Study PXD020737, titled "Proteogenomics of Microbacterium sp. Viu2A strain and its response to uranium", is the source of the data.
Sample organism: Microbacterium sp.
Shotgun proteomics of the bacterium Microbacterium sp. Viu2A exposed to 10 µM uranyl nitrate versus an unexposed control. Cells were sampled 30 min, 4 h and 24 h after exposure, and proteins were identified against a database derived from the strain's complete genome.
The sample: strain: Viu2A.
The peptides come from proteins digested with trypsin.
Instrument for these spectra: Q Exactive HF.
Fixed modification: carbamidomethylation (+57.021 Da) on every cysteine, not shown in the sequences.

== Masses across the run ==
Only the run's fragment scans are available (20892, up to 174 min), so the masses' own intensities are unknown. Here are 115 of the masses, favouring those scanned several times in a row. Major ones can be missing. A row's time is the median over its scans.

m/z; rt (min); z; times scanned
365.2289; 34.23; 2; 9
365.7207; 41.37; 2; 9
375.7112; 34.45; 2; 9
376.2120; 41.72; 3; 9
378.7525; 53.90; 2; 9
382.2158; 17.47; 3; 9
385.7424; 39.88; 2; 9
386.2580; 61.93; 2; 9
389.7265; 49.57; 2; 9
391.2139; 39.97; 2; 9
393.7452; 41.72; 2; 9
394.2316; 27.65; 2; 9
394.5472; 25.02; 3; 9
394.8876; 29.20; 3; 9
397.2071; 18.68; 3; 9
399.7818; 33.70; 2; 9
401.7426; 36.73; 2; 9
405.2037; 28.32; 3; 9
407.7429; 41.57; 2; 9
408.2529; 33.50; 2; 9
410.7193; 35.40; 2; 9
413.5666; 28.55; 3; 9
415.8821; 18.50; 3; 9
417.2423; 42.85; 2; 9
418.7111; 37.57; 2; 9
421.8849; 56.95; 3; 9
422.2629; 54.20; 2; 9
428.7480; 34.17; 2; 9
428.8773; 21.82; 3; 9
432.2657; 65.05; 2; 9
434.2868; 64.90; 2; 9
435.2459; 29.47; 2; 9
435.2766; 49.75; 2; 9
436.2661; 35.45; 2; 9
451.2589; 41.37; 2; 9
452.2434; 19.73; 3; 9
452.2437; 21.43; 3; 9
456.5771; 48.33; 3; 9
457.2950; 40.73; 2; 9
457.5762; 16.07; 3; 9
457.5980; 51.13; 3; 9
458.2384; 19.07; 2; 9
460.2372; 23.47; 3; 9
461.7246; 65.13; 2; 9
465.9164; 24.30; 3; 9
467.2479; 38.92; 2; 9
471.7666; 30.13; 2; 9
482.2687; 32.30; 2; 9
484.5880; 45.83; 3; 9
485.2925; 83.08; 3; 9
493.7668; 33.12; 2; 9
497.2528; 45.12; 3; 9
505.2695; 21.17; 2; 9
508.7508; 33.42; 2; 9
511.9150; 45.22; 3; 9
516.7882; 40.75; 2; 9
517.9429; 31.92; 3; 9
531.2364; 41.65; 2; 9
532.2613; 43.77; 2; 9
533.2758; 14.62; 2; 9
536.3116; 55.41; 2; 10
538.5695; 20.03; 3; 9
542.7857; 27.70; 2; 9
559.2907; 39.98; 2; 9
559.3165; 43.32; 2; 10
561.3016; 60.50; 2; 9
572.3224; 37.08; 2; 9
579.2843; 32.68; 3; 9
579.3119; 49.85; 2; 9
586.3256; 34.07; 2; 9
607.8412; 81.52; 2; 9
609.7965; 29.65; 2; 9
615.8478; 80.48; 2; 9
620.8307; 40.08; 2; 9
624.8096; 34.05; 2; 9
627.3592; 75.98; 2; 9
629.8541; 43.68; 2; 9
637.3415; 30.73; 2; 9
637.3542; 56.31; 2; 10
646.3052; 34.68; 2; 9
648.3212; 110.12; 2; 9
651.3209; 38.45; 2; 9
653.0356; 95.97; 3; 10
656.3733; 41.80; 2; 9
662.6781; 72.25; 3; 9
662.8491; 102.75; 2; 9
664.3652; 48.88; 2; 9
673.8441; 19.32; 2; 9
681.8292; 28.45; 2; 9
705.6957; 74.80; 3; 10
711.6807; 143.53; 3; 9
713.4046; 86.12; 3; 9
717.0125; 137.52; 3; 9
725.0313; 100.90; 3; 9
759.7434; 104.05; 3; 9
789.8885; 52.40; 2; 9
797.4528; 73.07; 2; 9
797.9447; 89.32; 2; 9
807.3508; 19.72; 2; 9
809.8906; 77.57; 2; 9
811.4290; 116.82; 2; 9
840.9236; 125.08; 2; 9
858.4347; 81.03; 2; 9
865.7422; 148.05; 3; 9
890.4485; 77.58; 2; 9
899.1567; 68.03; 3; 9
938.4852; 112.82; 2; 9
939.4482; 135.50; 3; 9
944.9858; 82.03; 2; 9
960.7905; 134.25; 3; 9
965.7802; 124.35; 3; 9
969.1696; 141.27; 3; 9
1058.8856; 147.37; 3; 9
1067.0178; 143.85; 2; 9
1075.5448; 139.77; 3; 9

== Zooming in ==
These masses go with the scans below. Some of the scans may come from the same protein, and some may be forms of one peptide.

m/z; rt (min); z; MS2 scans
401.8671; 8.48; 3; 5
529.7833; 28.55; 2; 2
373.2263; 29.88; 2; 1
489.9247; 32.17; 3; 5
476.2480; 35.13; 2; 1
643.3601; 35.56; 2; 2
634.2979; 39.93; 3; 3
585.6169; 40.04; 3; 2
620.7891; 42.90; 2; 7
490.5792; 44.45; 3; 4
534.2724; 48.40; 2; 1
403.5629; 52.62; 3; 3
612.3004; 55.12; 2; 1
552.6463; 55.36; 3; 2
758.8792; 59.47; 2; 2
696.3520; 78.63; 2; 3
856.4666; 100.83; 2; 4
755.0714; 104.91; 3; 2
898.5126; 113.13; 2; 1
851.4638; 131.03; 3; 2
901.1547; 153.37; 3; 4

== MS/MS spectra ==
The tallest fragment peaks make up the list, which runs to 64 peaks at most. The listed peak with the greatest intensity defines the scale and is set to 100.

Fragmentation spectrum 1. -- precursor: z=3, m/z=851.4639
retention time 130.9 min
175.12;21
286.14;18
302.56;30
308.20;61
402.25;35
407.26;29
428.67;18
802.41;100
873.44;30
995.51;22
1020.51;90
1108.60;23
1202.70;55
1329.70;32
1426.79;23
Labelled peaks: {"y1+ +R": 175.12, "y3+ +NL": 402.25, "y7+": 802.41, "y8+ +A": 873.44, "y9+ +F": 1020.51, "y12+ +PLV": 1329.70, "y13+ +P": 1426.79, "b3+ +VAD": 286.14, "b10-H2O+": 995.51, "b11-H2O+": 1108.60, "internal-LPP": 308.20}
Best hit: VADVSQQIATLPPLVFAGEVDNLR (90%)
From: Phospho-2-dehydro-3-deoxyheptonate aldolase (F6W70_10415, A0A4Y4B7J5, Microbacterium maritypicum)

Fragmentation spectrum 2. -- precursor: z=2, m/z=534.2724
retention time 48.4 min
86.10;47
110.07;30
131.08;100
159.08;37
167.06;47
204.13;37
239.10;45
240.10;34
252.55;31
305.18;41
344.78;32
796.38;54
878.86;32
Labelled peaks: {"y2+ +GK": 204.13, "y3+ +T": 305.18, "y7+": 796.38, "b2+ +SA": 159.08, "a2+": 131.08, "immonium L/I": 86.10}
Best hit: SALDNYVTGK (90%)
From: HTH cro/C1-type domain-containing protein (MLI01_06390, A0A4Y4B696, Microbacterium maritypicum)

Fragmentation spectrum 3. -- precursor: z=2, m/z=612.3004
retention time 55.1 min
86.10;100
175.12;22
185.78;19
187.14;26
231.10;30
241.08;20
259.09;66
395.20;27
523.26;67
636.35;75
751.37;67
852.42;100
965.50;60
Labelled peaks: {"y1+ +R": 175.12, "y3+ +YG": 395.20, "y4+ +Q": 523.26, "y5+ +I": 636.35, "y6+ +D": 751.37, "y7+ +T": 852.42, "y8+ +L": 965.50, "b2+ +EE": 259.09, "b2-H2O+": 241.08, "a2+": 231.10, "immonium L/I": 86.10}
Best hit: EELTDIQYGR (99%)
From: branched-chain-amino-acid transaminase (ilvE, A0A4Y4B6E4, Microbacterium maritypicum)

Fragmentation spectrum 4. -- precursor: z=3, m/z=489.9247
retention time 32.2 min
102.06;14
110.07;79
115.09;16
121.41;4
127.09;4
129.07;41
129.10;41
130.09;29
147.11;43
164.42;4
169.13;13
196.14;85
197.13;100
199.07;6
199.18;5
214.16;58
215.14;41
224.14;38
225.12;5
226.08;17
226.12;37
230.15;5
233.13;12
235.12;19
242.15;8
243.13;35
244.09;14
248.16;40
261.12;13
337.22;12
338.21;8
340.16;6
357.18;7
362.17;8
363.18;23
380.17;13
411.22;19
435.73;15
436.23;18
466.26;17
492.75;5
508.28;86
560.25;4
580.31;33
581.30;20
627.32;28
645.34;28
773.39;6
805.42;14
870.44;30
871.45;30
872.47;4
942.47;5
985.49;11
Labelled peaks: {"y1+ +K": 147.11, "y2+ +T": 248.16, "y3+ +Y": 411.22, "y4+ +P": 508.28, "y5+ +H": 645.34, "y6+ +Q": 773.39, "y7+ +P": 870.44, "y7++": 435.73, "y8++ +N": 492.75, "b2+ +QI": 242.15, "y1-H2O+": 129.10, "y1-NH3+": 130.09, "y2-H2O+": 230.15, "y5-H2O+": 627.32, "b2-H2O+": 224.14, "b2-NH3+": 225.12, "b3-H2O+": 337.22, "b3-NH3+": 338.21, "b4-H2O+": 466.26, "b5-H2O+": 580.31, "b7-H2O+": 805.42, "b8-H2O+": 942.47, "a2+": 214.16, "internal-LE-CO": 215.14, "internal-EN-H2O": 226.08, "internal-PQ": 226.12, "internal-PY-CO": 233.13, "internal-HP": 235.12, "internal-LE": 243.13, "internal-EN": 244.09, "internal-PY": 261.12, "internal-LEN": 357.18, "internal-PYT": 362.17, "internal-PQH": 363.18, "immonium E": 102.06, "immonium H": 110.07}
Best hit: QILENPQHPYTK (99%)
From: ABC transporter ATP-binding protein (NMQ05_11845, A0ACD4B2I8, Microbacterium maritypicum)

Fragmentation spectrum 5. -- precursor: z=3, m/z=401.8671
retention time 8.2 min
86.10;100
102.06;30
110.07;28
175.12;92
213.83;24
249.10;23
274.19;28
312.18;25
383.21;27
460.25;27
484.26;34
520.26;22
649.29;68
Labelled peaks: {"y1+ +R": 175.12, "y2+ +H": 312.18, "y3+ +A": 383.21, "y4+ +T": 484.26, "b4+": 520.26, "b5+ +E": 649.29, "immonium E": 102.06, "immonium H": 110.07}
Best hit: ARYEEATAHR (99%)
From: Fumarylacetoacetate hydrolase family protein (F6W70_14585, A0AAD3X3R8, Microbacterium maritypicum)

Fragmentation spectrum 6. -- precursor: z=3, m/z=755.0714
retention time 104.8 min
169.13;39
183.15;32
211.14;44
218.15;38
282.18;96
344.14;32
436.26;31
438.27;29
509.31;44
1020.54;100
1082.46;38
Labelled peaks: {"y2+ +AK": 218.15, "y4+ +AF": 436.26, "y10+": 1020.54, "b5+": 438.27, "b6+ +A": 509.31, "internal-PL-CO": 183.15, "internal-PL": 211.14, "internal-APL": 282.18}
Best hit: VGAPLAPGTPGPVEGADEVIAFAK (60%); none of these (40%)
From: ATP-grasp domain-containing protein (F6W70_15260, A0A4Y4B6G9, Microbacterium maritypicum), if the peptide is right

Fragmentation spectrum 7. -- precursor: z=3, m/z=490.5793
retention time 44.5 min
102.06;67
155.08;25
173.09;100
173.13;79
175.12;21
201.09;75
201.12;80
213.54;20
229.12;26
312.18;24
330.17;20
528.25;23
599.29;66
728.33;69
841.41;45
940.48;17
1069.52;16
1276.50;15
Labelled peaks: {"y1+ +R": 175.12, "y2+ +H": 312.18, "y4+ +SE": 528.25, "y5+ +A": 599.29, "y6+ +E": 728.33, "y7+ +L": 841.41, "y8+ +V": 940.48, "y9+ +E": 1069.52, "b2+ +AE": 201.09, "a2+": 173.09, "internal-TV-CO": 173.13, "internal-TV": 201.12, "internal-VE": 229.12, "internal-ETV": 330.17, "immonium E": 102.06}
Best hit: AETVEVLEASEHR (99%)
From: Class I SAM-dependent RNA methyltransferase (F6W70_15270, A0AAD3X3B6, Microbacterium maritypicum)

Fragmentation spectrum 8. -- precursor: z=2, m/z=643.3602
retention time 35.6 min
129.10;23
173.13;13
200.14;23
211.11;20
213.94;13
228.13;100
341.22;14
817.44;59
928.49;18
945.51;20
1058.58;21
Labelled peaks: {"y7+": 817.44, "y8+ +Q": 945.51, "y9+ +L": 1058.58, "b2+ +LN": 228.13, "b3+ +L": 341.22, "y1-H2O+": 129.10, "y8-NH3+": 928.49, "b2-NH3+": 211.11, "a2+": 200.14}
Best hit: LNLQDQADLKK (90%)
From: DsbA family protein (NMQ05_14485, A0ACD4B497, Microbacterium maritypicum)

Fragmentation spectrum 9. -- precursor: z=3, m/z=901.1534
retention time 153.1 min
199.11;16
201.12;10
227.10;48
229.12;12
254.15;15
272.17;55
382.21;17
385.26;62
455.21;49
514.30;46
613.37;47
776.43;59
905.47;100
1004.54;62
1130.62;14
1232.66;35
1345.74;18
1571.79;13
Labelled peaks: {"y2+ +PR": 272.17, "y3+ +L": 385.26, "y4+ +E": 514.30, "y5+ +V": 613.37, "y6+ +Y": 776.43, "y7+ +E": 905.47, "y8+ +V": 1004.54, "y10+ +DL": 1232.66, "y11+ +L": 1345.74, "b2+ +LS": 201.12, "b12+": 1130.62, "b3-H2O+": 254.15, "b5-H2O+": 382.21, "internal-PE-CO": 199.11, "internal-PE": 227.10, "internal-LD": 229.12, "internal-PELD": 455.21}
Best hit: LSAAGLVFSGLNPELDLVEYVELPR (90%)
From: CTP synthase (NMQ05_06785, A0ACD4B9K5, Microbacterium maritypicum)

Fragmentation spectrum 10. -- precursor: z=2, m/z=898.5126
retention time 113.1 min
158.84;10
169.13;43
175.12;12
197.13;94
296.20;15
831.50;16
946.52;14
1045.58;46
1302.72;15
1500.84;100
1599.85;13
Labelled peaks: {"y1+ +R": 175.12, "y7+": 831.50, "y8+ +D": 946.52, "y9+ +V": 1045.58, "y12+ +GSI": 1302.72, "b2+ +VP": 197.13, "b3+ +V": 296.20, "a2+": 169.13}
Best hit: VPVPTGSIVDLTLITDR (90%)
From: Type I glyceraldehyde-3-phosphate dehydrogenase (gap, A0ACD4B9X8, Microbacterium maritypicum)

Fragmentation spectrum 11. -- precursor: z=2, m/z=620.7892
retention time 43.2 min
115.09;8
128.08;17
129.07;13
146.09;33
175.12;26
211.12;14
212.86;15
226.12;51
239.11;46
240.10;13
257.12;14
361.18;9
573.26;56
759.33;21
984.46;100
Labelled peaks: {"y1+ +R": 175.12, "y3+ +AD": 361.18, "y5+ +PD": 573.26, "y8+ +PQW": 984.46, "b2+ +QQ": 257.12, "b2-H2O+": 239.11, "b2-NH3+": 240.10, "internal-QP": 226.12}
Best hit: QQPQWPDADR (90%)
From: Phospho-2-dehydro-3-deoxyheptonate aldolase (F6W70_10415, A0A4Y4B7J5, Microbacterium maritypicum)

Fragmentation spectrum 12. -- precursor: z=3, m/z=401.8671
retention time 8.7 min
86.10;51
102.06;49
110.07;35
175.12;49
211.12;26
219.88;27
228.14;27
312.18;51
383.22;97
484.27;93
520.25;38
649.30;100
The same precursor as scan 5. Recurring here: scan 5's b4+, b5+, y1+, y2+, y3+ and y4+.
Labelled peaks: {"y1+ +R": 175.12, "y2+ +H": 312.18, "y3+ +A": 383.22, "y4+ +T": 484.27, "b2+ +AR": 228.14, "b4+ +YE": 520.25, "b5+ +E": 649.30, "b2-NH3+": 211.12, "immonium E": 102.06, "immonium H": 110.07}
Best hit: ARYEEATAHR (99%)
From: Fumarylacetoacetate hydrolase family protein (F6W70_14585, A0AAD3X3R8, Microbacterium maritypicum)

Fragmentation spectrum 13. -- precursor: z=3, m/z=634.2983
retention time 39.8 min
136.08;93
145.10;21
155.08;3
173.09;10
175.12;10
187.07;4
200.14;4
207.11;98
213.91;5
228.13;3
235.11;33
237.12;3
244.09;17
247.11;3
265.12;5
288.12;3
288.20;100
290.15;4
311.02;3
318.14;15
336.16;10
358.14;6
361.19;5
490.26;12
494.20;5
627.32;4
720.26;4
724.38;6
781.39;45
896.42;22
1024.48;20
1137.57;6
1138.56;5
Labelled peaks: {"y1+ +R": 175.12, "y2+ +L": 288.20, "y4+ +SD": 490.26, "y5+ +H": 627.32, "y6+ +P": 724.38, "y7+ +G": 781.39, "y8+ +D": 896.42, "y9+ +Q": 1024.48, "y10+ +L": 1137.57, "b2+ +AY": 235.11, "b3+ +T": 336.16, "y4-NH3++": 237.12, "b3-H2O+": 318.14, "a2+": 207.11, "internal-TA-CO": 145.10, "internal-GP": 155.08, "internal-TA": 173.09, "internal-AD": 187.07, "internal-NL-CO": 200.14, "internal-NL": 228.13, "internal-DQ": 244.09, "internal-YT-H2O": 247.11, "internal-YT": 265.12, "internal-TAD": 288.12, "internal-DQN": 358.14, "immonium Y": 136.08}
Best hit: AYTADQNLQDGPHSDLR (99%)
From: Type I glyceraldehyde-3-phosphate dehydrogenase (gap, A0ACD4B9X8, Microbacterium maritypicum)

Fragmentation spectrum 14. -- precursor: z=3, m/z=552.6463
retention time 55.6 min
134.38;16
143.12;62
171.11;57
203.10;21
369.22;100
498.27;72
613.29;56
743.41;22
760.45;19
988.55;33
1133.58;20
Labelled peaks: {"y3+ +PPR": 369.22, "y4+ +E": 498.27, "y5+ +D": 613.29, "y13++": 743.41, "b2+ +VA": 171.11, "a2+": 143.12}
Best hit: VAPVRPPVNLDEPPR (90%)
From: General stress protein 17M-like domain-containing protein (PWF71_10960, A0AAJ5SK05, Microbacterium maritypicum)

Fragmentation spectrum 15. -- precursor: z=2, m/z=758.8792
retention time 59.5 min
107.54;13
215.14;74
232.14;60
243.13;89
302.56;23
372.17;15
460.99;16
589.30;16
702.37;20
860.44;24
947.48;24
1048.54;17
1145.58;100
Labelled peaks: {"y2+ +GR": 232.14, "y5+ +EID": 589.30, "y6+ +I": 702.37, "y8+ +GT": 860.44, "y9+ +S": 947.48, "y10+ +T": 1048.54, "y11+ +P": 1145.58, "b2+ +LE": 243.13, "b3+ +E": 372.17, "a2+": 215.14}
Best hit: LEEPTSGTIEIDGR (99%)
From: ABC transporter ATP-binding protein (NMQ05_11845, A0ACD4B2I8, Microbacterium maritypicum)

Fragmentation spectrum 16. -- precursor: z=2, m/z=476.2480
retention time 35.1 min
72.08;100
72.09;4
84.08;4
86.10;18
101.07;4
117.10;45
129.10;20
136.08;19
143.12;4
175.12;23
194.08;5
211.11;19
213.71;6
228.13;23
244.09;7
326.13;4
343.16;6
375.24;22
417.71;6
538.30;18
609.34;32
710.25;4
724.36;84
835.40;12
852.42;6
Labelled peaks: {"y1+ +R": 175.12, "y3+ +SL": 375.24, "y4+ +Y": 538.30, "y5+ +A": 609.34, "y6+ +D": 724.36, "y7+ +Q": 852.42, "b2+ +VQ": 228.13, "b3+ +D": 343.16, "y7-NH3+": 835.40, "y7-H2O++": 417.71, "b2-NH3+": 211.11, "internal-QD": 244.09, "immonium V": 72.08, "immonium L/I": 86.10, "immonium Q": 101.07, "immonium Y": 136.08}
Best hit: VQDAYSLR (99%)
From: Histidine ammonia-lyase (hutH, A0AAD3ZXZ2, Microbacterium maritypicum)

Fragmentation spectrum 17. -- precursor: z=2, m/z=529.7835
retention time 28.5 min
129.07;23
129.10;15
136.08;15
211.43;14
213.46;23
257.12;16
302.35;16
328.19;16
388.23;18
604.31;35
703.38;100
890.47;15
Labelled peaks: {"y4+": 388.23, "y6+ +TD": 604.31, "y7+ +V": 703.38, "b2+ +GA": 129.07, "b4+ +AG": 257.12}
Best hit: GAAGVVTDGGVR (90%)
From: Fumarylacetoacetate hydrolase family protein (F6W70_14585, A0AAD3X3R8, Microbacterium maritypicum)

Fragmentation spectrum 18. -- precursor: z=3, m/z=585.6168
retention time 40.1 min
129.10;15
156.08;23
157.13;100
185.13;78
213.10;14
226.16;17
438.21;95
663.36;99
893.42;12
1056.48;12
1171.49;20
Labelled peaks: {"y1+ +H": 156.08, "y2+ +G": 213.10, "y4+ +PQ": 438.21, "y6+ +PK": 663.36, "y8+ +DD": 893.42, "y9+ +Y": 1056.48, "y10+ +D": 1171.49, "b2+ +IA": 185.13, "a2+": 157.13, "internal-PK": 226.16}
Best hit: IAAGGTIDYDDPKPQGH (99%)
From: ATP-grasp domain-containing protein (F6W70_15260, A0A4Y4B6G9, Microbacterium maritypicum)

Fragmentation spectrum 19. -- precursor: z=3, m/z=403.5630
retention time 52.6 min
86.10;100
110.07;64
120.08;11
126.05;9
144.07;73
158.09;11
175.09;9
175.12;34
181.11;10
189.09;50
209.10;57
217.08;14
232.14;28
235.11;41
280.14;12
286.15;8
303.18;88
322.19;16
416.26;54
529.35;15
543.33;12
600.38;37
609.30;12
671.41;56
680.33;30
Labelled peaks: {"y1+ +R": 175.12, "y2+ +G": 232.14, "y3+ +A": 303.18, "y4+ +I": 416.26, "y5+ +L": 529.35, "y6+ +A": 600.38, "b2+ +DT": 217.08, "b6+": 609.30, "b7+ +A": 680.33, "y1-NH3+": 158.09, "y3-NH3+": 286.15, "a2+": 189.09, "internal-AH-CO": 181.11, "internal-AH": 209.10, "internal-AHA": 280.14, "internal-LAH": 322.19, "immonium L/I": 86.10, "immonium H": 110.07}
Best hit: DTLAHAALIAGR (99%)
From: a variant or close relative of Histidine ammonia-lyase (hutH, A0AAD3ZXZ2, Microbacterium maritypicum)

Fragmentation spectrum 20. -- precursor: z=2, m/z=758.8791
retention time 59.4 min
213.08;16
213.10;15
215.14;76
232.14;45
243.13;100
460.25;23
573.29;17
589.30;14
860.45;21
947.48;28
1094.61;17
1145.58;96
The same precursor as scan 15 and at about the same time. Recurring here: that scan's b2+, y2+, y5+, y8+, y9+ and y11+.
Labelled peaks: {"y2+ +GR": 232.14, "y4+ +ID": 460.25, "y5+ +E": 589.30, "y8+ +GTI": 860.45, "y9+ +S": 947.48, "y11+ +PT": 1145.58, "b2+ +LE": 243.13, "a2+": 215.14}
Best hit: LEEPTSGTIEIDGR (99%)
From: ABC transporter ATP-binding protein (NMQ05_11845, A0ACD4B2I8, Microbacterium maritypicum)

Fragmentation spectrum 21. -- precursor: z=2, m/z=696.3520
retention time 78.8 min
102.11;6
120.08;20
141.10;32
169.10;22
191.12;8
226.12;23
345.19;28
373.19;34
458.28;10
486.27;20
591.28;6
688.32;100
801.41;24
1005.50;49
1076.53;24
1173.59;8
Labelled peaks: {"y5+": 591.28, "y6+ +P": 688.32, "y7+ +L": 801.41, "y9+ +GF": 1005.50, "y10+ +A": 1076.53, "y11+ +P": 1173.59, "a2+": 191.12, "internal-AP-CO": 141.10, "internal-AP": 169.10, "internal-PAG": 226.12, "internal-PAGF": 373.19, "internal-PAGFL": 486.27, "immonium F": 120.08}
Best hit: FAPAGFLPSAEER (99%)
From: Putative carbon starvation protein (MLI01_15980, A0A4Y4BA33, Microbacterium maritypicum)

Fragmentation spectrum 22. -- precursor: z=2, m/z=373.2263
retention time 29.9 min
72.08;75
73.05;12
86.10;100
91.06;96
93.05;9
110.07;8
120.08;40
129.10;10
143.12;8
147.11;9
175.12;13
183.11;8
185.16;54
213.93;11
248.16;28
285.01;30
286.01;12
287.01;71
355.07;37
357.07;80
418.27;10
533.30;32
Labelled peaks: {"y1+ +K": 147.11, "y2+ +T": 248.16, "y4+ +GL": 418.27, "y5+ +D": 533.30, "y1-H2O+": 129.10, "a2+": 185.16, "immonium V": 72.08, "immonium L/I": 86.10}
Best hit: VIDGLTK (80%); none of these (20%)
From: Ribonuclease J (rnj, A0A4Y4BDZ1, Microbacterium maritypicum), if the peptide is right

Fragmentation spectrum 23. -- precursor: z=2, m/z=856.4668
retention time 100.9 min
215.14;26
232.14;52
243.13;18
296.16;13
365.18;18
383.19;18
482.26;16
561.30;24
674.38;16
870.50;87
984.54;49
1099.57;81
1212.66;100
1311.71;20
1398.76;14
Labelled peaks: {"y2+ +GR": 232.14, "y5+ +TLD": 561.30, "y6+ +I": 674.38, "y8+ +PV": 870.50, "y9+ +N": 984.54, "y10+ +D": 1099.57, "y11+ +I": 1212.66, "y12+ +V": 1311.71, "y13+ +S": 1398.76, "b2+ +EL": 243.13, "b3-H2O+": 296.16, "b4-H2O+": 383.19, "b5-H2O+": 482.26, "a2+": 215.14}
Best hit: ELASVIDNPVITLDGR (99%)
From: Histidine ammonia-lyase (hutH, A0AAD3ZXZ2, Microbacterium maritypicum)

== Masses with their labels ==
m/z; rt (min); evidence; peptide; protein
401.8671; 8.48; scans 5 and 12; ARYEEATAHR; Fumarylacetoacetate hydrolase family protein (A0AAD3X3R8)
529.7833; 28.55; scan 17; GAAGVVTDGGVR; Fumarylacetoacetate hydrolase family protein (A0AAD3X3R8)
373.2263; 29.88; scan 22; VIDGLTK (uncertain); rnj, if the peptide is right
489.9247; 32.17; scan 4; QILENPQHPYTK; ABC transporter ATP-binding protein (A0ACD4B2I8)
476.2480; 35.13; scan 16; VQDAYSLR; hutH
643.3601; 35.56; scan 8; LNLQDQADLKK; DsbA family protein (A0ACD4B497)
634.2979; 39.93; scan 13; AYTADQNLQDGPHSDLR; gap
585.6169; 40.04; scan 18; IAAGGTIDYDDPKPQGH; ATP-grasp domain-containing protein (A0A4Y4B6G9)
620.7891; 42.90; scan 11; QQPQWPDADR; Phospho-2-dehydro-3-deoxyheptonate aldolase (A0A4Y4B7J5)
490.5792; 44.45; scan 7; AETVEVLEASEHR; Class I SAM-dependent RNA methyltransferase (A0AAD3X3B6)
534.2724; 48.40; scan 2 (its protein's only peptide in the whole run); SALDNYVTGK; HTH cro/C1-type domain-containing protein (A0A4Y4B696) (rests on one peptide)
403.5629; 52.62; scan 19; DTLAHAALIAGR; a variant or close relative of hutH
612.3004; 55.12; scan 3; EELTDIQYGR; ilvE
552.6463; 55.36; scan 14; VAPVRPPVNLDEPPR; General stress protein 17M-like domain-containing protein (A0AAJ5SK05)
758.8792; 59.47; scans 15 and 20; LEEPTSGTIEIDGR; ABC transporter ATP-binding protein (A0ACD4B2I8)
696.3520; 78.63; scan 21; FAPAGFLPSAEER; Putative carbon starvation protein (A0A4Y4BA33)
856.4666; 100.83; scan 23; ELASVIDNPVITLDGR; hutH
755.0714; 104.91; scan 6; VGAPLAPGTPGPVEGADEVIAFAK (uncertain); ATP-grasp domain-containing protein (A0A4Y4B6G9), if the peptide is right
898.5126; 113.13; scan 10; VPVPTGSIVDLTLITDR; gap
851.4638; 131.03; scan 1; VADVSQQIATLPPLVFAGEVDNLR; Phospho-2-dehydro-3-deoxyheptonate aldolase (A0A4Y4B7J5)
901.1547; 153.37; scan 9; LSAAGLVFSGLNPELDLVEYVELPR; CTP synthase (A0ACD4B9K5)

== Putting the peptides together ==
- Scans 1 and 11: 2 peptides of Phospho-2-dehydro-3-deoxyheptonate aldolase (F6W70_10415, A0A4Y4B7J5, Microbacterium maritypicum). These scans cover residues 19-52 of its 446 residues.
- Scans 4, 15 and 20: 2 peptides of ABC transporter ATP-binding protein (NMQ05_11845, A0ACD4B2I8, Microbacterium maritypicum). These scans cover residues 249-260 and 353-366 of its 557 residues.
- Scans 5, 12 and 17: 2 peptides of Fumarylacetoacetate hydrolase family protein (F6W70_14585, A0AAD3X3R8, Microbacterium maritypicum). These scans cover residues 364-375 and 477-486 of its 489 residues.
- Scans 10 and 13: 2 peptides of Type I glyceraldehyde-3-phosphate dehydrogenase (gap, A0ACD4B9X8, Microbacterium maritypicum). These scans cover residues 181-197 and 235-251 of its 336 residues.
- Scans 16, 19 and 23: 3 peptides of Histidine ammonia-lyase (hutH, A0AAD3ZXZ2, Microbacterium maritypicum) or of its close relatives.